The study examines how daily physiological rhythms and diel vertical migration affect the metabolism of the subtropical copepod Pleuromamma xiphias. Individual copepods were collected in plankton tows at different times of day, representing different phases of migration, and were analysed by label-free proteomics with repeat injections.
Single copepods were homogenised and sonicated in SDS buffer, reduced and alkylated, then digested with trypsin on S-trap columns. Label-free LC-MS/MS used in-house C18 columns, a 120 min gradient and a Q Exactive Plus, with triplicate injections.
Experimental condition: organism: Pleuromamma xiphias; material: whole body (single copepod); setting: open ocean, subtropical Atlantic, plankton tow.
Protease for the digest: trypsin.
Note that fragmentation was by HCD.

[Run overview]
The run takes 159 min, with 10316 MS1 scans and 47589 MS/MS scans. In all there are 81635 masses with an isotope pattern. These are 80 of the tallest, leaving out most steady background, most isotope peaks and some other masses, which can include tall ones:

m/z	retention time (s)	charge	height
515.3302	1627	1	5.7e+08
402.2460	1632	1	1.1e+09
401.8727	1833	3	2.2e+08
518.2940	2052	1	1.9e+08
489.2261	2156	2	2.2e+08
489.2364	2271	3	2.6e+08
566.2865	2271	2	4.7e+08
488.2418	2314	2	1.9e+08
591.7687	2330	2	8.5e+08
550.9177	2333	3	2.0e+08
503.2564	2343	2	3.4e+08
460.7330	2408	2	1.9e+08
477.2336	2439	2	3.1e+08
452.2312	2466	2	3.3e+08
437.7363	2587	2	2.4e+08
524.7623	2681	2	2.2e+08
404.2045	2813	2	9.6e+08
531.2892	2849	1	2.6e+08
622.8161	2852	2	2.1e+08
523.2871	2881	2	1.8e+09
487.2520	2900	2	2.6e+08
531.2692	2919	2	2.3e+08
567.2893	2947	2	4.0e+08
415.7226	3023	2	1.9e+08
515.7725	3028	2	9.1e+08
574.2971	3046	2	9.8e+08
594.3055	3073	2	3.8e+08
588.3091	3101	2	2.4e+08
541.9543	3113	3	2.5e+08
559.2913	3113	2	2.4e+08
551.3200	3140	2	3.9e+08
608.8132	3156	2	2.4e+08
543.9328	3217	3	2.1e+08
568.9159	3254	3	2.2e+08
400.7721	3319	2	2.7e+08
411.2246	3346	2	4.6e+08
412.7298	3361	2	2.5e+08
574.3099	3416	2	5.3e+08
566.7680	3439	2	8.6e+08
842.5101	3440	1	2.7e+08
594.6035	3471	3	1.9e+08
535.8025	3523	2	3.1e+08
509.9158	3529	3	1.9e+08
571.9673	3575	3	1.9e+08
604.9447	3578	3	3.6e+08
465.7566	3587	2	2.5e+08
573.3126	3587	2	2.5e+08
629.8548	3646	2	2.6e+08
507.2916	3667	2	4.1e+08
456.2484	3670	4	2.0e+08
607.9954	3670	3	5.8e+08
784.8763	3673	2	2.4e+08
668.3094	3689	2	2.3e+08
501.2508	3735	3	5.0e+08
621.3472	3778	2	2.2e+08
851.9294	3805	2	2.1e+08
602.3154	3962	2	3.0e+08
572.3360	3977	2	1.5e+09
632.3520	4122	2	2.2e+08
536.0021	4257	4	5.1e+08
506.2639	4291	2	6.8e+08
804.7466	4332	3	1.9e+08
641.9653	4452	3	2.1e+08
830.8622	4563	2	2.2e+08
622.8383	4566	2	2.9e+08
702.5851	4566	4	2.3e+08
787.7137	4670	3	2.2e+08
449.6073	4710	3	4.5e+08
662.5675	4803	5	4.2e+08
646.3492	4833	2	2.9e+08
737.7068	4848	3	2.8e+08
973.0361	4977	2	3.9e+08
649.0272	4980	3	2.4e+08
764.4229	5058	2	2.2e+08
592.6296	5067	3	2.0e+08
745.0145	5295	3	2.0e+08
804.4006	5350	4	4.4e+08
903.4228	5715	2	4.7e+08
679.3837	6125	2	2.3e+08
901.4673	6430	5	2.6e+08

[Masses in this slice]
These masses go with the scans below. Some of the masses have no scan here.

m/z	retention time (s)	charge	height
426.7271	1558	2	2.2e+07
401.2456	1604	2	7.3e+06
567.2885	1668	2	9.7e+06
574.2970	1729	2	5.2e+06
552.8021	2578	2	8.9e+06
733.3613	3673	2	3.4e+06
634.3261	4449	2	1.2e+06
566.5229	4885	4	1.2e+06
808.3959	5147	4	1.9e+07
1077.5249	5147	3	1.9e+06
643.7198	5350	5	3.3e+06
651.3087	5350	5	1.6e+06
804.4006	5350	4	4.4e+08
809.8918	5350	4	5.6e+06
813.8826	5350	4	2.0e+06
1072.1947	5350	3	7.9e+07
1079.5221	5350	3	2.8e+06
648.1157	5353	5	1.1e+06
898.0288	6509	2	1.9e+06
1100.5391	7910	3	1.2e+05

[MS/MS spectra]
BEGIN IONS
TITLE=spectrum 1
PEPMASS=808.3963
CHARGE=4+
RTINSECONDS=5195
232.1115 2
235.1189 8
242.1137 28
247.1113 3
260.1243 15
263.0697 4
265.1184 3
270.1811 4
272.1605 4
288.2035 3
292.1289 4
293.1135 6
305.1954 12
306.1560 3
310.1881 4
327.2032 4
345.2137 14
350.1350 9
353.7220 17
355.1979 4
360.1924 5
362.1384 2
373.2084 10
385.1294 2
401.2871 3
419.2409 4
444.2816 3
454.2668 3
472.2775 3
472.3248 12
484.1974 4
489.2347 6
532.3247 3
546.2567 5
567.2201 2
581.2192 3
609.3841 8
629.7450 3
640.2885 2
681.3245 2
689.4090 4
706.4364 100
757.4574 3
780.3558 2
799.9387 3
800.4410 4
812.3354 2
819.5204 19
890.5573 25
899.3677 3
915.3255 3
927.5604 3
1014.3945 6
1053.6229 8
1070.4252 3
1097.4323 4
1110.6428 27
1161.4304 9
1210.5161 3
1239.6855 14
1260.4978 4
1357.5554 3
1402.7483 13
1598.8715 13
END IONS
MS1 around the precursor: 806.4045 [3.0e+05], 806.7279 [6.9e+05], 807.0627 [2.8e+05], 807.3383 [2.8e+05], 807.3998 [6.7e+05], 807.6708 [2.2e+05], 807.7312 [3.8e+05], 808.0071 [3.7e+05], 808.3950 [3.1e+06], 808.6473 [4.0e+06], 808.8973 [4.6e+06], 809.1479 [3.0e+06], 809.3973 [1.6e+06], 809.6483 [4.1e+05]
Marked peaks:
ion	m/z
internal PH	235.1189
b3-H2O	242.1137
internal M[Oxidation]V	247.1113
b3	260.1243
internal YE-CO	265.1184
internal GLV	270.1811
internal TGL	272.1605
y2	288.2035
internal GYA	292.1289
internal YE	293.1135
y5^2+	305.1954
internal PHA	306.1560
a4	345.2137
internal YEG	350.1350
y6^2+	353.7220
b4-H2O	355.1979
internal PVY	360.1924
b4	373.2084
y3	401.2871
internal ALPH	419.2409
a5	444.2816
b5-H2O	454.2668
b5	472.2775
y4	472.3248
internal PVYE	489.2347
internal PHAIL	532.3247
internal PVYEG	546.2567
y5	609.3841
y6-NH3	689.4090
y6	706.4364
y14^2+	799.9387
y14^2+ isotope	800.4410
y7	819.5204
y8	890.5573
y9	1053.6229
y10	1110.6428
y11	1239.6855
y12	1402.7483
y14	1598.8715
Matches:
1. TTGLVC[Carbamidomethyl]DSGDGVSHM[Oxidation]VPVYEGYALPHAILR (confidence 95%)

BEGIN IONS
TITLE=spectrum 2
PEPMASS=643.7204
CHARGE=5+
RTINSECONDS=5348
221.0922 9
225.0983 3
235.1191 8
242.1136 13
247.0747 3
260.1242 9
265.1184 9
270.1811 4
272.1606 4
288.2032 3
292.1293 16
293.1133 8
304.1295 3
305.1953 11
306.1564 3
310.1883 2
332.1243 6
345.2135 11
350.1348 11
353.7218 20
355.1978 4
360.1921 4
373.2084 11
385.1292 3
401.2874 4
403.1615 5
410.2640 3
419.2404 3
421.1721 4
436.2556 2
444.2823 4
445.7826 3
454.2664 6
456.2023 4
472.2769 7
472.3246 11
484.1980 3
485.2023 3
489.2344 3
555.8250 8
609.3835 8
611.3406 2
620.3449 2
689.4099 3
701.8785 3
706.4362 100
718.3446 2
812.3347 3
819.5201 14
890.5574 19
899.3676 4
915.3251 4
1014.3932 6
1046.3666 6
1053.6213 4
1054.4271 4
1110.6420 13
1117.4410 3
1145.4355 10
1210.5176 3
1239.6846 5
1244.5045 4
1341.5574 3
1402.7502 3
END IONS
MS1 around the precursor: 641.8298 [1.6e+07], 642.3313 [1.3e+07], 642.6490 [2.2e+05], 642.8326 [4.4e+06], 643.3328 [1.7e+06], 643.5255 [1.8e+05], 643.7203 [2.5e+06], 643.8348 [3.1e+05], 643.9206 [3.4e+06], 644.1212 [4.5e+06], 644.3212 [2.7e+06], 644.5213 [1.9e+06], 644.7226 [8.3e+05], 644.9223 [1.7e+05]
Compared with scan 1, the neutral mass is about 15.99 Da lighter. Recurring here: that scan's y6, y6^2+, y7, y8, y9, y10, y11 and y12.
Marked peaks:
ion	m/z
internal GY	221.0922
internal SH	225.0983
internal PH	235.1191
b3-H2O	242.1136
b3	260.1242
internal YE-CO	265.1184
internal GLV	270.1811
internal TGL	272.1606
y2	288.2032
internal GYA	292.1293
internal YE	293.1133
y5^2+	305.1953
internal PHA	306.1564
internal YEG-H2O	332.1243
a4	345.2135
internal YEG	350.1348
y6^2+	353.7218
b4-H2O	355.1978
internal PVY	360.1921
b4	373.2084
y3	401.2874
y7^2+	410.2640
internal ALPH	419.2404
internal EGYA	421.1721
a5	444.2823
y8^2+	445.7826
b5-H2O	454.2664
b5	472.2769
y4	472.3246
internal PVYE	489.2344
y10^2+	555.8250
y5	609.3835
y11-H2O^2+	611.3406
y11^2+	620.3449
y6-NH3	689.4099
y12^2+	701.8785
y6	706.4362
y7	819.5201
y8	890.5574
y9	1053.6213
y10	1110.6420
y11	1239.6846
y12	1402.7502
Matches:
1. TTGLVC[Carbamidomethyl]DSGDGVSHMVPVYEGYALPHAILR (confidence 90%)

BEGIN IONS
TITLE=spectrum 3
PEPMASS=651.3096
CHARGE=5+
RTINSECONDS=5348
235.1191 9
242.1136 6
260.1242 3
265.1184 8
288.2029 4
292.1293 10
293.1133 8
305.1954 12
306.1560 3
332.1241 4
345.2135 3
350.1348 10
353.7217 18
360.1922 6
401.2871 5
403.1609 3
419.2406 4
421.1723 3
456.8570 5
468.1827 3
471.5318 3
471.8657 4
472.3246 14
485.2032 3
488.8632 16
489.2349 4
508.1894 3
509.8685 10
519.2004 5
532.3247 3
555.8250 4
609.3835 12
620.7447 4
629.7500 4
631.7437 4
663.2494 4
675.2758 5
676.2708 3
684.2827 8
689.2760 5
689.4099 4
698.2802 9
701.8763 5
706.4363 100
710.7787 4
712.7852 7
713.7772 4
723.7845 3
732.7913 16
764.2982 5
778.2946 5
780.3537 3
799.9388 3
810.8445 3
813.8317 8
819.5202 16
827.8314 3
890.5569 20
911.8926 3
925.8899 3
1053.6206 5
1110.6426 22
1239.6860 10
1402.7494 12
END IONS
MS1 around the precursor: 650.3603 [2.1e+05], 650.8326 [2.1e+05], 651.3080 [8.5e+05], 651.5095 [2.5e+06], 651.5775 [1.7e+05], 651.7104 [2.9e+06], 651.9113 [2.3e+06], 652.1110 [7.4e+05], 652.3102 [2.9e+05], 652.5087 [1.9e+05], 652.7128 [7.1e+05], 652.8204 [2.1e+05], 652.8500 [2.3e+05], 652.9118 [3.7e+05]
Relative to scan 2, the neutral mass is about 37.95 Da heavier. The peaks in common include scan 2's y7, y8, y9, y10, y10^2+, y11, y12 and y12^2+.
Marked peaks:
ion	m/z
internal PH	235.1191
b3-H2O	242.1136
b3	260.1242
internal YE-CO	265.1184
y2	288.2029
internal GYA	292.1293
internal YE	293.1133
y5^2+	305.1954
internal PHA	306.1560
internal YEG-H2O	332.1241
internal YEG	350.1348
y6^2+	353.7217
internal PVY	360.1922
y3	401.2871
internal ALPH	419.2406
internal EGYA	421.1723
y4	472.3246
internal PVYE	489.2349
internal PHAIL	532.3247
y10^2+	555.8250
y5	609.3835
y6-NH3	689.4099
y12^2+	701.8763
y6	706.4363
b15^2+	778.2946
y14^2+	799.9388
y7	819.5202
b16^2+	827.8314
y8	890.5569
b18^2+	925.8899
y9	1053.6206
y10	1110.6426
y11	1239.6860
y12	1402.7494
Matches:
1. TTGLVC[Carbamidomethyl]DSGDGVSHMVPVYEGYALPHAILR plus a calcium ion in place of two protons (+37.947 Da), site not determined (confidence 90%)

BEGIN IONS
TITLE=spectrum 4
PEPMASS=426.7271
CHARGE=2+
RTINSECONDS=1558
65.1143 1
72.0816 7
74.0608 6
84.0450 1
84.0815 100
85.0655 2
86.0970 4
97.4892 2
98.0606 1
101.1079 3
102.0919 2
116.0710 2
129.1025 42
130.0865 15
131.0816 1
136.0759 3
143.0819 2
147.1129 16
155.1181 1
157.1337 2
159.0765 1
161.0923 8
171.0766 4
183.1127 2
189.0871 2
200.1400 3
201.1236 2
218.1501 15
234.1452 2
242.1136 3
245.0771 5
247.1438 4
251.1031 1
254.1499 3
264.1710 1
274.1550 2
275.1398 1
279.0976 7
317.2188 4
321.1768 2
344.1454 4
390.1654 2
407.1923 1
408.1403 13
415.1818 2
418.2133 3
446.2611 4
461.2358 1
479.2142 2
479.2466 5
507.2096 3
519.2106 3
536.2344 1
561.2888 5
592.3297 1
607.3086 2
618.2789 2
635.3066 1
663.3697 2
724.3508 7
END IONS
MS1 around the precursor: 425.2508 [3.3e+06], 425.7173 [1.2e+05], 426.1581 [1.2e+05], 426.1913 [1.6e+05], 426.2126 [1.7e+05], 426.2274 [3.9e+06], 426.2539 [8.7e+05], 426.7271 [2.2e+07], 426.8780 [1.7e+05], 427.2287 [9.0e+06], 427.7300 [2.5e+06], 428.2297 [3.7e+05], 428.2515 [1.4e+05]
Marked peaks:
ion	m/z
V immonium	72.0816
E-H2O immonium	84.0450
K-NH3 immonium	84.0815
a1	101.1079
y1-H2O	129.1025
y1-NH3	130.0865
Y immonium	136.0759
y1	147.1129
y2-H2O	200.1400
y2-NH3	201.1236
y2	218.1501
a2	264.1710
b2-H2O	274.1550
b2-NH3	275.1398
y3	317.2188
internal DEV	344.1454
b3-NH3	390.1654
b3	407.1923
internal YDE	408.1403
internal DEVA	415.1818
prec-NH3^2+	418.2133
y4	446.2611
internal YDEV	507.2096
b4-NH3	519.2106
b4	536.2344
y5	561.2888
a5	607.3086
b5-NH3	618.2789
b5	635.3066
y6	724.3508
Matches:
1. KYDEVAK (confidence 99%)

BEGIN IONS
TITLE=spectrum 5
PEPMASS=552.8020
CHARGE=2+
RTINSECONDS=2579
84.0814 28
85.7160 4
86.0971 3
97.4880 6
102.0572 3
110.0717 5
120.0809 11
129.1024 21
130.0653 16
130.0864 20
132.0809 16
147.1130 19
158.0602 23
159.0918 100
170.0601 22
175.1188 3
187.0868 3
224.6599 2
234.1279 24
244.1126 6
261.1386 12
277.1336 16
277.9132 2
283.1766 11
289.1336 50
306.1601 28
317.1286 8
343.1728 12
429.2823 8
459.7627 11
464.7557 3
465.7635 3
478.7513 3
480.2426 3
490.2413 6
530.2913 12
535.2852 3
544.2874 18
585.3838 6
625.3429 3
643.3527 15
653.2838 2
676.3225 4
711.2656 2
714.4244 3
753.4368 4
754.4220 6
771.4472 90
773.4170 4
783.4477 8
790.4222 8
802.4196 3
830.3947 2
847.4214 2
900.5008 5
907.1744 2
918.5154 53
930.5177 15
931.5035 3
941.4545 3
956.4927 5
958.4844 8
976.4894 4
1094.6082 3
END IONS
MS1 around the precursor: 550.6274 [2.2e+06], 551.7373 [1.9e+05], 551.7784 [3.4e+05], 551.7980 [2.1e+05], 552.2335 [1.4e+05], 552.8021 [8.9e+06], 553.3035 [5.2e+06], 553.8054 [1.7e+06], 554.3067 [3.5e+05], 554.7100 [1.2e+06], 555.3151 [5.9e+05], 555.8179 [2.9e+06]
Marked peaks:
ion	m/z
K-NH3 immonium	84.0814
F immonium	120.0809
y1-H2O	129.1024
y1-NH3	130.0864
y1	147.1130
W immonium	159.0918
internal PGK	283.1766
a2	306.1601
internal GER	343.1728
y4	429.2823
y8^2+	459.7627
internal FGER	490.2413
prec-NH3^2+	544.2874
y5	585.3838
b5	676.3225
y6	714.4244
y7-H2O	753.4368
y7-NH3	754.4220
y7	771.4472
b7	830.3947
y8-H2O	900.5008
y8	918.5154
b8-NH3	941.4545
b8	958.4844
Matches:
1. WFGERPGKK (confidence 99%)

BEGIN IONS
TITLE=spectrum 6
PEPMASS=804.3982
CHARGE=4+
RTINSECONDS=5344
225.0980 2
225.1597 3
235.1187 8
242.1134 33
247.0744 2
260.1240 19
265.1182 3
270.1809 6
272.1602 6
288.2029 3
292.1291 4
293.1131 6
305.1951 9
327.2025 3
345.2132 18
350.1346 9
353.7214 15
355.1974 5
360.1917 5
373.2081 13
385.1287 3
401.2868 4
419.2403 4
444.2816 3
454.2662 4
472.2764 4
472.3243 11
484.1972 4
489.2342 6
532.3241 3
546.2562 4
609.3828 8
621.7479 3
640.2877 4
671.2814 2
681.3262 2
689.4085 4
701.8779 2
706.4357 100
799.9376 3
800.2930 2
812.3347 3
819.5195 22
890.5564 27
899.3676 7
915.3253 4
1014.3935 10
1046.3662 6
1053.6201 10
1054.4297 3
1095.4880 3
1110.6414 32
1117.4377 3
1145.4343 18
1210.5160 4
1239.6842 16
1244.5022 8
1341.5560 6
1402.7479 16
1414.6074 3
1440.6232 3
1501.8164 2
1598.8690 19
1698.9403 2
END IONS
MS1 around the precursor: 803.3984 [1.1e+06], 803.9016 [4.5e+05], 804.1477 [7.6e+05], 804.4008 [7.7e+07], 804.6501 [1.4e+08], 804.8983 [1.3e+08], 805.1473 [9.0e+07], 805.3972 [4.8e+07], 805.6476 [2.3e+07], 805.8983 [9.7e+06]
The same neutral mass as scan 2, at another charge and at about the same time. Recurring here: scan 2's y6^2+, y7, y8, y9, y10, y11, y12 and y12^2+.
Marked peaks:
ion	m/z
internal SH	225.0980
internal PH	235.1187
b3-H2O	242.1134
b3	260.1240
internal YE-CO	265.1182
internal GLV	270.1809
internal TGL	272.1602
y2	288.2029
internal GYA	292.1291
internal YE	293.1131
y5^2+	305.1951
a4	345.2132
internal YEG	350.1346
y6^2+	353.7214
b4-H2O	355.1974
internal PVY	360.1917
b4	373.2081
y3	401.2868
internal ALPH	419.2403
a5	444.2816
b5-H2O	454.2662
b5	472.2764
y4	472.3243
internal PVYE	489.2342
internal PHAIL	532.3241
internal PVYEG	546.2562
y5	609.3828
y6-NH3	689.4085
y12^2+	701.8779
y6	706.4357
y14^2+	799.9376
y7	819.5195
y8	890.5564
y9	1053.6201
y10	1110.6414
y11	1239.6842
y12	1402.7479
y13	1501.8164
y14	1598.8690
Matches:
1. TTGLVC[Carbamidomethyl]DSGDGVSHMVPVYEGYALPHAILR (confidence 99%)

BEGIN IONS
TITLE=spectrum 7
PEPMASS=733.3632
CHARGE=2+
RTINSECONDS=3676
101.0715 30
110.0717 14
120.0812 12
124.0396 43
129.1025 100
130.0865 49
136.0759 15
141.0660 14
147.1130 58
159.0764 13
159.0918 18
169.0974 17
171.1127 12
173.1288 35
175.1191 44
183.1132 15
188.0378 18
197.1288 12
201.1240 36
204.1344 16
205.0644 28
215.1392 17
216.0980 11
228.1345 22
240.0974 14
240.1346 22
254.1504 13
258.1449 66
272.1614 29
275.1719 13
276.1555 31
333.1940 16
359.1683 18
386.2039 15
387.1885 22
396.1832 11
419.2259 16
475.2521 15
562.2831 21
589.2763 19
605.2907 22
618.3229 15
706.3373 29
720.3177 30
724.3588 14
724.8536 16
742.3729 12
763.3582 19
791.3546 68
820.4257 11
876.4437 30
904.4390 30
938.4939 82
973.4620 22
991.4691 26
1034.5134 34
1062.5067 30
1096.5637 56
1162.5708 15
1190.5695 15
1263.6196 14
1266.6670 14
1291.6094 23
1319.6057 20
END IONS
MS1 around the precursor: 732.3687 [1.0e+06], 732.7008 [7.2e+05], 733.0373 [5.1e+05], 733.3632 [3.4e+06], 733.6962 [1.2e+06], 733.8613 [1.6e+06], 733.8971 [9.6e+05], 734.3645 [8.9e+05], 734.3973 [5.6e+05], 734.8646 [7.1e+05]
Marked peaks:
ion	m/z
Q immonium	101.0715
F immonium	120.0812
y1-H2O	129.1025
y1-NH3	130.0865
y1	147.1130
b2-H2O	240.1346
b2	258.1449
y2	275.1719
y3-H2O	386.2039
b3	387.1885
b5	605.2907
b6	720.3177
prec-H2O^2+	724.3588
prec-NH3^2+	724.8536
y8-NH3	991.4691
a9	1034.5134
b9	1062.5067
y10-H2O	1190.5695
a11	1291.6094
b11	1319.6057
Matches:
1. [Formyl]-TKEAFDTIQEQK (confidence 45%)
2. T[Formyl]KEAFDTIQEQK (confidence 45%)
The fragments leave the site open.

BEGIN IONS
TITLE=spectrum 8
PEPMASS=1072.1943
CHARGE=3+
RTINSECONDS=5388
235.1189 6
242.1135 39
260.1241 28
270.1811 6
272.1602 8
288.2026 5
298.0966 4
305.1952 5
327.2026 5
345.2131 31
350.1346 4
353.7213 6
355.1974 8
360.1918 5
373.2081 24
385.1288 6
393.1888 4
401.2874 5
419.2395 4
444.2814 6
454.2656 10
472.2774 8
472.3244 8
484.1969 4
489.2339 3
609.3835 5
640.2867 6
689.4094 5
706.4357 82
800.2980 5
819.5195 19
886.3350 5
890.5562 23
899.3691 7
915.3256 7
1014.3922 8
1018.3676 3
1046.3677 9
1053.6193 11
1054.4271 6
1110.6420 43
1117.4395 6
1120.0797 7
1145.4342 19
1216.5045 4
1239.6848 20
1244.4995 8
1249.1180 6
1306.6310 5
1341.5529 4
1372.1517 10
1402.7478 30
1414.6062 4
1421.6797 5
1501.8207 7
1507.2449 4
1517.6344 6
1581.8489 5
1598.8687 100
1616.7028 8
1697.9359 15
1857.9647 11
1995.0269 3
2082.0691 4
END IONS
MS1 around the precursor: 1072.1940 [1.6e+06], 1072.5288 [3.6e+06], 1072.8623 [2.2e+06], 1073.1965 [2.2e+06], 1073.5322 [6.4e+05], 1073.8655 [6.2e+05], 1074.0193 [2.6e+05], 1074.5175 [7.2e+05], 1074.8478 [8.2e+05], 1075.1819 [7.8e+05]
The same neutral mass as scan 6, at another charge. The peaks in common include that scan's y7, y8, y9, y10, y11, y12, y13 and y14.
Marked peaks:
ion	m/z
internal PH	235.1189
b3-H2O	242.1135
b3	260.1241
internal GLV	270.1811
internal TGL	272.1602
y2	288.2026
y5^2+	305.1952
a4	345.2131
internal YEG	350.1346
y6^2+	353.7213
b4-H2O	355.1974
internal PVY	360.1918
b4	373.2081
y3	401.2874
internal ALPH	419.2395
a5	444.2814
b5-H2O	454.2656
b5	472.2774
y4	472.3244
internal PVYE	489.2339
y5	609.3835
y6-NH3	689.4094
y6	706.4357
y7	819.5195
y8	890.5562
y9	1053.6193
y10	1110.6420
y11	1239.6848
y12	1402.7478
y26^2+	1421.6797
y13	1501.8207
b15	1517.6344
y14-NH3	1581.8489
y14	1598.8687
b16	1616.7028
y15	1697.9359
Matches:
1. TTGLVC[Carbamidomethyl]DSGDGVSHMVPVYEGYALPHAILR (confidence 99%)

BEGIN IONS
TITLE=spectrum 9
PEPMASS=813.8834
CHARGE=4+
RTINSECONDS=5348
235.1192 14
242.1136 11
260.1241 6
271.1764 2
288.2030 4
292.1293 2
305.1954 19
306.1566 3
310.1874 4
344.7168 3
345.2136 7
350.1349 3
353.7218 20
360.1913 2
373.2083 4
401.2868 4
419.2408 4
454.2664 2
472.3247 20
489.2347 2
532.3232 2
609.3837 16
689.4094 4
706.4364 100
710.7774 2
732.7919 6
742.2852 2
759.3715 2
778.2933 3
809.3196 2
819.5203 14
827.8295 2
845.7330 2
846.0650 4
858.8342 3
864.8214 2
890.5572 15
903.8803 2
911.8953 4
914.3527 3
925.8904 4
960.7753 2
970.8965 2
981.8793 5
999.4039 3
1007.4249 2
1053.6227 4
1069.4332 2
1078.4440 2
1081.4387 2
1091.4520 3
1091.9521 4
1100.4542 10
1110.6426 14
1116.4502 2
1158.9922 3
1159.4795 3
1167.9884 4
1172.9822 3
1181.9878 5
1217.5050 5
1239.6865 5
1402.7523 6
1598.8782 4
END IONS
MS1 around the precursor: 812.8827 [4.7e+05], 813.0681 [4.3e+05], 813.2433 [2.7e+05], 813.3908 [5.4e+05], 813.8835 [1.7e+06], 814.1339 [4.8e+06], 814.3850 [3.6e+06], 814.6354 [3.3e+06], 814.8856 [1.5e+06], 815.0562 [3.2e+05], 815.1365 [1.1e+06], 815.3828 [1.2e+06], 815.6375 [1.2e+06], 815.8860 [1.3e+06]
Same neutral mass as scan 3, in a different charge state and at about the same time. The peaks in common include scan 3's y6, y6^2+, y7, y8, y9, y10, y11 and y12.
Marked peaks:
ion	m/z
internal PH	235.1192
b3-H2O	242.1136
b3	260.1241
y2-NH3	271.1764
y2	288.2030
internal GYA	292.1293
y5^2+	305.1954
internal PHA	306.1566
a4	345.2136
internal YEG	350.1349
y6^2+	353.7218
internal PVY	360.1913
b4	373.2083
y3	401.2868
internal ALPH	419.2408
b5-H2O	454.2664
y4	472.3247
internal PVYE	489.2347
internal PHAIL	532.3232
y5	609.3837
y6-NH3	689.4094
y6	706.4364
b15^2+	778.2933
y7	819.5203
b16^2+	827.8295
y8	890.5572
b18^2+	925.8904
y26^3+	960.7753
b19^2+	1007.4249
y9	1053.6227
b21-H2O^2+	1091.4520
b21-H2O^2+ isotope	1091.9521
b21^2+	1100.4542
y10	1110.6426
b22-H2O^2+	1172.9822
b22^2+	1181.9878
b23^2+	1217.5050
y11	1239.6865
y12	1402.7523
y14	1598.8782
Matches:
1. TTGLVC[Carbamidomethyl]DSGDGVSHMVPVYEGYALPHAILR plus a calcium ion in place of two protons (+37.947 Da), site not determined (confidence 90%)

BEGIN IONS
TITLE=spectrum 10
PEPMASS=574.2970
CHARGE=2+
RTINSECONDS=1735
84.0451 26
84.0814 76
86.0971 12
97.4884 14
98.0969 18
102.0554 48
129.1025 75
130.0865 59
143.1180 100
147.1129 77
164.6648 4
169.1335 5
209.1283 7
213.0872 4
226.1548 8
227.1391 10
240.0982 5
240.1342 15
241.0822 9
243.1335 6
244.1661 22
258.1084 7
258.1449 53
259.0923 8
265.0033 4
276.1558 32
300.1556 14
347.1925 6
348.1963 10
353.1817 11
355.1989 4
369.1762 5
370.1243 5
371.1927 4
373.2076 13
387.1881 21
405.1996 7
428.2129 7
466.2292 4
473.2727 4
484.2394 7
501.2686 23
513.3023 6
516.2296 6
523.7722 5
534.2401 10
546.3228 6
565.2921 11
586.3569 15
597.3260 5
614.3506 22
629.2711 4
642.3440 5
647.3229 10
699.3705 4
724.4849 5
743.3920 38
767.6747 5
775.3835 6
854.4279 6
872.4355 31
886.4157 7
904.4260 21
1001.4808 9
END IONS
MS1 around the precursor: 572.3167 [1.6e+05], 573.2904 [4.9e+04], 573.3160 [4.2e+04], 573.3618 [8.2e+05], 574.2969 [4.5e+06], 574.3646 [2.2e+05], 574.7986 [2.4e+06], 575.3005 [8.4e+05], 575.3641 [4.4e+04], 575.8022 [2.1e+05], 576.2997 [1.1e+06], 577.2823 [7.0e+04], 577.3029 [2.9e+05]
Marked peaks:
ion	m/z
E-H2O immonium	84.0451
K-NH3 immonium	84.0814
L/I immonium	86.0971
E immonium	102.0554
y1-H2O	129.1025
y1-NH3	130.0865
y1	147.1129
b2-H2O	226.1548
b2-NH3	227.1391
internal EQ-H2O	240.0982
internal EE-H2O	241.0822
internal LE	243.1335
b2	244.1661
internal EQ	258.1084
y2-H2O	258.1449
internal EE	259.0923
y2	276.1558
internal EQL-H2O	353.1817
b3-H2O	355.1989
internal EQL	371.1927
b3	373.2076
y3-H2O	387.1881
y3	405.1996
b7-NH3^2+	428.2129
a4	473.2727
b4-NH3	484.2394
b4	501.2686
internal K[Methyl]EQL	513.3023
y4-H2O	516.2296
y8^2+	523.7722
y4	534.2401
prec-H2O^2+	565.2921
a5	586.3569
b5-NH3	597.3260
b5	614.3506
y5	647.3229
b6	743.3920
y6	775.3835
b7-H2O	854.4279
b7	872.4355
y7-H2O	886.4157
y7	904.4260
b8	1001.4808
Matches:
1. TK[Methyl]EQLEEEK (confidence 90%)

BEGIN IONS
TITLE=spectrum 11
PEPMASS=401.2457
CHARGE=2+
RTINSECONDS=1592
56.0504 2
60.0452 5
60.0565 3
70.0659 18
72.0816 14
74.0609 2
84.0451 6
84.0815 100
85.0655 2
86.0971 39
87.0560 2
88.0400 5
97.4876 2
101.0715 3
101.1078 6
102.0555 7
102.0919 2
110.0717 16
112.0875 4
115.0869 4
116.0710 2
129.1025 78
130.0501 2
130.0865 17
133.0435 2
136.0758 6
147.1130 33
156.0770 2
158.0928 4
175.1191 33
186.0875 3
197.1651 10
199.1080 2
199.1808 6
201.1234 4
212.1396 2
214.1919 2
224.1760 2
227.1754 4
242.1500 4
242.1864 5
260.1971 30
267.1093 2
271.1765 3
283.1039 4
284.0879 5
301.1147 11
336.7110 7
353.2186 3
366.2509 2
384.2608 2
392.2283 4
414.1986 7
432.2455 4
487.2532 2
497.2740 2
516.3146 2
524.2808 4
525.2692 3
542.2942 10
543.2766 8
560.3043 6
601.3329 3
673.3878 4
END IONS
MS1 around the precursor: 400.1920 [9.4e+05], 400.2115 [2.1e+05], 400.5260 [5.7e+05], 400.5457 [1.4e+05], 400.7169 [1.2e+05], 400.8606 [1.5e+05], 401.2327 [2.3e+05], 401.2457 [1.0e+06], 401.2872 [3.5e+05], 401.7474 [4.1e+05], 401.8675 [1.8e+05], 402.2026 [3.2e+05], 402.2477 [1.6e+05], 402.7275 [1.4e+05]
Marked peaks:
ion	m/z
Q-NH3 immonium	84.0451
K-NH3 immonium	84.0815
L/I immonium	86.0971
D immonium	88.0400
Q immonium	101.0715
a1	101.1078
y1-H2O	129.1025
y1-NH3	130.0865
y1	147.1130
a2	214.1919
b2-H2O	224.1760
b2	242.1864
y2	260.1971
internal QGD	301.1147
b3-NH3	353.2186
internal LQGD	414.1986
y4	432.2455
b5-H2O	524.2808
b5-NH3	525.2692
b5	542.2942
y5-NH3	543.2766
y5	560.3043
y6	673.3878
Matches:
1. KLQGDLK (confidence 95%)

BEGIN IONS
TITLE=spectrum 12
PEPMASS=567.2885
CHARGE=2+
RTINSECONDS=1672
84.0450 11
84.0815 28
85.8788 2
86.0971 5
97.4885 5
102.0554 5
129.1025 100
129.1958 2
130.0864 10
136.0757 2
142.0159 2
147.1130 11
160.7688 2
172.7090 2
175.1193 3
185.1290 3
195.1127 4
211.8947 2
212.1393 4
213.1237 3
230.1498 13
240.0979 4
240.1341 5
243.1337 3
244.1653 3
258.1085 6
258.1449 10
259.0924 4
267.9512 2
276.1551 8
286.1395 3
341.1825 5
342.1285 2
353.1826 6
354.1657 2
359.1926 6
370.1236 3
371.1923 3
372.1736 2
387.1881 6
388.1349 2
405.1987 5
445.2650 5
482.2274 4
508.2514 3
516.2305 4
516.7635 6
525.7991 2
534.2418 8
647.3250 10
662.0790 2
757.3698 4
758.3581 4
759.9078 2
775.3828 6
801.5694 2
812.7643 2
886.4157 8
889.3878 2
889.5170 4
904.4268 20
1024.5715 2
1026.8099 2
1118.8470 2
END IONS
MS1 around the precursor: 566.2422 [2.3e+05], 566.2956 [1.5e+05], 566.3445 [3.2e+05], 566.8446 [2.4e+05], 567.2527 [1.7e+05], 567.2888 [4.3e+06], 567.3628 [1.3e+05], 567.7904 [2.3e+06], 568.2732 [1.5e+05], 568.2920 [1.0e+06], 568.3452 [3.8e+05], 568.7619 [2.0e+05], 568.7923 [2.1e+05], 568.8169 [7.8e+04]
Compared with scan 10, this peptide measures about 14.02 Da lighter. The peaks in common include scan 10's y1, y2, y3, y4, y5, y6 and y7. Moved by the same mass, divided by the ion's charge: scan 10's b2 to 230.1498, b3 to 359.1926, y8^2+ to 516.7635.
Marked peaks:
ion	m/z
E-H2O immonium	84.0450
K-NH3 immonium	84.0815
L/I immonium	86.0971
E immonium	102.0554
y1-H2O	129.1025
y1-NH3	130.0864
y1	147.1130
b2-H2O	212.1393
b2-NH3	213.1237
b2	230.1498
y2-H2O	258.1449
y2	276.1551
b3-H2O	341.1825
internal EQL-H2O	353.1826
internal LEE-H2O	354.1657
b3	359.1926
internal EEE-H2O	370.1236
internal EQL	371.1923
internal LEE	372.1736
y3-H2O	387.1881
internal EEE	388.1349
y3	405.1987
y8-NH3^2+	508.2514
y4-H2O	516.2305
y8^2+	516.7635
y4	534.2418
y5	647.3250
y6-H2O	757.3698
y6-NH3	758.3581
y6	775.3828
y7-H2O	886.4157
y7	904.4268
Matches:
1. TKEQLEEEK (confidence 99%)

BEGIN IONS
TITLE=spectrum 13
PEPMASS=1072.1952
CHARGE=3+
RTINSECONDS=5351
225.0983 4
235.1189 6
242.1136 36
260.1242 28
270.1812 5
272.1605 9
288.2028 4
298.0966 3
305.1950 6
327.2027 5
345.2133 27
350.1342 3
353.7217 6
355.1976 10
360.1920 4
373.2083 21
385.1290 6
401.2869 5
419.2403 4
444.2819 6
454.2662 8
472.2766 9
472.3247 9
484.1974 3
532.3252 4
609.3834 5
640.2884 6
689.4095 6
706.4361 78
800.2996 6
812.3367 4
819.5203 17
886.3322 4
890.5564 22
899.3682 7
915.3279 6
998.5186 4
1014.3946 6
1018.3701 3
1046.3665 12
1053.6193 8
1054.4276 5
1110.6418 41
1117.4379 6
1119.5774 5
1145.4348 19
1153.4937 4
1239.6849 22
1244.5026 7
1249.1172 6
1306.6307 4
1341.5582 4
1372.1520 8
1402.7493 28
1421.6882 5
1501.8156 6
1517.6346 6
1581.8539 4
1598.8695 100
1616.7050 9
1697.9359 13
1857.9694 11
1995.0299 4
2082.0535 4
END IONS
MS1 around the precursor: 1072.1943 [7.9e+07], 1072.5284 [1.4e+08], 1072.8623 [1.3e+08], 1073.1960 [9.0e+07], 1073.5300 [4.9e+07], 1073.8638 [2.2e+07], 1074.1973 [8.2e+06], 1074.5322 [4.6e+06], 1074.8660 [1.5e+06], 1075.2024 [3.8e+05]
Same neutral mass as scan 6, at another charge and at about the same time. Recurring here: scan 6's y7, y8, y9, y10, y11, y12, y13 and y14.
Marked peaks:
ion	m/z
internal SH	225.0983
internal PH	235.1189
b3-H2O	242.1136
b3	260.1242
internal GLV	270.1812
internal TGL	272.1605
y2	288.2028
y5^2+	305.1950
a4	345.2133
internal YEG	350.1342
y6^2+	353.7217
b4-H2O	355.1976
internal PVY	360.1920
b4	373.2083
y3	401.2869
internal ALPH	419.2403
a5	444.2819
b5-H2O	454.2662
b5	472.2766
y4	472.3247
internal PHAIL	532.3252
y5	609.3834
y6-NH3	689.4095
y6	706.4361
y7	819.5203
y8	890.5564
y9	1053.6193
y10	1110.6418
y11	1239.6849
y12	1402.7493
y26^2+	1421.6882
y13	1501.8156
b15	1517.6346
y14-NH3	1581.8539
y14	1598.8695
b16	1616.7050
y15	1697.9359
Matches:
1. TTGLVC[Carbamidomethyl]DSGDGVSHMVPVYEGYALPHAILR (confidence 99%)

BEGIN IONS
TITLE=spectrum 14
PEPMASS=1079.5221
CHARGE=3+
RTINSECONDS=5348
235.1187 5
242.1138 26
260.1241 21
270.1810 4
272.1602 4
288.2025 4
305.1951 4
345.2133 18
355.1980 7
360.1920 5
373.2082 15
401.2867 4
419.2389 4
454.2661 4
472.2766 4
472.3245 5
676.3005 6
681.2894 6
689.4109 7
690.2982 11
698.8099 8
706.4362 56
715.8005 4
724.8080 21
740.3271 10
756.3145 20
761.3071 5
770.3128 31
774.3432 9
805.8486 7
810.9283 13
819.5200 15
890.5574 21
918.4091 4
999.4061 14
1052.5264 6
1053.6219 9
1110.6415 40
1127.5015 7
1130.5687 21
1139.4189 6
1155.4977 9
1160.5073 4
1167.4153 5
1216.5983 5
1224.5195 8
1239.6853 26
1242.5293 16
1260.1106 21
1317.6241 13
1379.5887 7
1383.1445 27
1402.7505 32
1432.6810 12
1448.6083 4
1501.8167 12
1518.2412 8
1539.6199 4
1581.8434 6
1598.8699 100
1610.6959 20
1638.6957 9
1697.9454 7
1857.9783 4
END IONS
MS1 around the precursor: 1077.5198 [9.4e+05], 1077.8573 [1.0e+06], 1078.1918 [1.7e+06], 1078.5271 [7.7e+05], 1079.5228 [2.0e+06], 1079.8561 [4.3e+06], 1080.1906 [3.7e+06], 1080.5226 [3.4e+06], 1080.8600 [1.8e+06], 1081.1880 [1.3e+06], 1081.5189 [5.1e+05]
Against scan 2, the neutral mass is about 21.98 Da heavier. The peaks in common include scan 2's y5^2+, y6, y7, y8, y9, y10, y11 and y12.
Marked peaks:
ion	m/z
internal PH	235.1187
b3-H2O	242.1138
b3	260.1241
internal GLV	270.1810
internal TGL	272.1602
y2	288.2025
y5^2+	305.1951
a4	345.2133
b4-H2O	355.1980
internal PVY	360.1920
b4	373.2082
y3	401.2867
internal ALPH	419.2389
b5-H2O	454.2661
b5	472.2766
y4	472.3245
y6-NH3	689.4109
y6	706.4362
b15-H2O^2+	761.3071
b15^2+	770.3128
y7	819.5200
y8	890.5574
y9	1053.6219
y10	1110.6415
y11	1239.6853
y12	1402.7505
y26^2+	1432.6810
y13	1501.8167
b15	1539.6199
y14-NH3	1581.8434
y14	1598.8699
a16	1610.6959
b16	1638.6957
y15	1697.9454
Matches:
1. TTGLVC[Carbamidomethyl]DSGDGVSHMVPVYEGYALPHAILR plus a sodium ion in place of a proton (+21.982 Da), site not determined (confidence 90%)

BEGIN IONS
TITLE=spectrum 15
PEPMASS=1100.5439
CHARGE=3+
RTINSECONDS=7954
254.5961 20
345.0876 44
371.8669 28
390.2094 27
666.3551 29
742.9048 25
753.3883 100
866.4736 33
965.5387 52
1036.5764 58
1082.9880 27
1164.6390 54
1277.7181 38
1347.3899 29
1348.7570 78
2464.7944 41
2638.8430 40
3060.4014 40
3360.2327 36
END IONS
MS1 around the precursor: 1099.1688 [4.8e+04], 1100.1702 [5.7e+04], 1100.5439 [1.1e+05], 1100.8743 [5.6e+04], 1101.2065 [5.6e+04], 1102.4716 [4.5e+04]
Marked peaks:
ion	m/z
y4	390.2094
y6	666.3551
y7	753.3883
y8	866.4736
y9	965.5387
y10	1036.5764
y11	1164.6390
y12	1277.7181
y13	1348.7570
Matches:
1. M[Oxidation]TQIMFETFNMPAMYVAIQAVLSLYASGR (confidence 90%)

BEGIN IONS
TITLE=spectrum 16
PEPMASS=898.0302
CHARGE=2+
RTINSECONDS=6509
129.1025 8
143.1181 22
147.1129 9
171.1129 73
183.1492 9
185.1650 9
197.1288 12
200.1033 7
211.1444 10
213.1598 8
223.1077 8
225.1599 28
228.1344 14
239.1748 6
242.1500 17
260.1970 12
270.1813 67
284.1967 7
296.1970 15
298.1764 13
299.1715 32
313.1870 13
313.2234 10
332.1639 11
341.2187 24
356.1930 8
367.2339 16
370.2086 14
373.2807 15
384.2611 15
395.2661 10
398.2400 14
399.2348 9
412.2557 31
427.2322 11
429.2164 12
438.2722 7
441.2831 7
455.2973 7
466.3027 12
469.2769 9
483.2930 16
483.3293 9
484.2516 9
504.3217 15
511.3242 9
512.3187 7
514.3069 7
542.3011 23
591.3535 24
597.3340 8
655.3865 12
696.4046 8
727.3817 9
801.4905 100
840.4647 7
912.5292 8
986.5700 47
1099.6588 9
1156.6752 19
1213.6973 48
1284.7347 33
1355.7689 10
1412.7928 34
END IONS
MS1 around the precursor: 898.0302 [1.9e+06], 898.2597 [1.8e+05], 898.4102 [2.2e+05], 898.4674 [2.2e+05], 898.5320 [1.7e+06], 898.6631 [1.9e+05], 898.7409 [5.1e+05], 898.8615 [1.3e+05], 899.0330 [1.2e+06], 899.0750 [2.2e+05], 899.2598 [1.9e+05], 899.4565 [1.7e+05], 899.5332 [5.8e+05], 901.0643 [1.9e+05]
Marked peaks:
ion	m/z
y1-H2O	129.1025
a2	143.1181
y1	147.1129
b2	171.1129
internal AGA	200.1033
b3	228.1344
internal GAL	242.1500
internal LGI	284.1967
b4	299.1715
internal AGAL	313.1870
internal LAK	313.2234
internal LGIG	341.2187
a5	384.2611
b5	412.2557
a6	441.2831
b6	469.2769
y13-NH3^2+	655.3865
b9	696.4046
Matches:
1. VAGALGIGGGLLLAKELDK (confidence 90%)

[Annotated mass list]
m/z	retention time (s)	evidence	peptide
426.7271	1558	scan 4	KYDEVAK
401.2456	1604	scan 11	KLQGDLK
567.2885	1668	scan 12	TKEQLEEEK
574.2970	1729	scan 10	TK[Methyl]EQLEEEK
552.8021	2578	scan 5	WFGERPGKK
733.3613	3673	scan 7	[Formyl]-TKEAFDTIQEQK (site uncertain)
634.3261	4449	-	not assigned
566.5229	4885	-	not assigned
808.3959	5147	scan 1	TTGLVC[Carbamidomethyl]DSGDGVSHM[Oxidation]VPVYEGYALPHAILR
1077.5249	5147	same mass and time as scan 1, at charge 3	TTGLVC[Carbamidomethyl]DSGDGVSHM[Oxidation]VPVYEGYALPHAILR
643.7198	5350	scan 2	TTGLVC[Carbamidomethyl]DSGDGVSHMVPVYEGYALPHAILR
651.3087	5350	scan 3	TTGLVC[Carbamidomethyl]DSGDGVSHMVPVYEGYALPHAILR, carrying a calcium ion in place of two protons (+37.947 Da) at an undetermined site
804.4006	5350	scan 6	TTGLVC[Carbamidomethyl]DSGDGVSHMVPVYEGYALPHAILR
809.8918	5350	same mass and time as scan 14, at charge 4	TTGLVC[Carbamidomethyl]DSGDGVSHMVPVYEGYALPHAILR and a sodium ion in place of a proton (+21.982 Da), position not fixed by the fragments
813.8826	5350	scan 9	TTGLVC[Carbamidomethyl]DSGDGVSHMVPVYEGYALPHAILR plus a calcium ion in place of two protons (+37.947 Da), site not determined
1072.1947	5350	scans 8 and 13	TTGLVC[Carbamidomethyl]DSGDGVSHMVPVYEGYALPHAILR
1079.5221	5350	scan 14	TTGLVC[Carbamidomethyl]DSGDGVSHMVPVYEGYALPHAILR + a sodium ion in place of a proton (+21.982 Da) (site open)
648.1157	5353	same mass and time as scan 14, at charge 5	TTGLVC[Carbamidomethyl]DSGDGVSHMVPVYEGYALPHAILR with a sodium ion in place of a proton (+21.982 Da); the site is not settled
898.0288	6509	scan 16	VAGALGIGGGLLLAKELDK
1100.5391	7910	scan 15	M[Oxidation]TQIMFETFNMPAMYVAIQAVLSLYASGR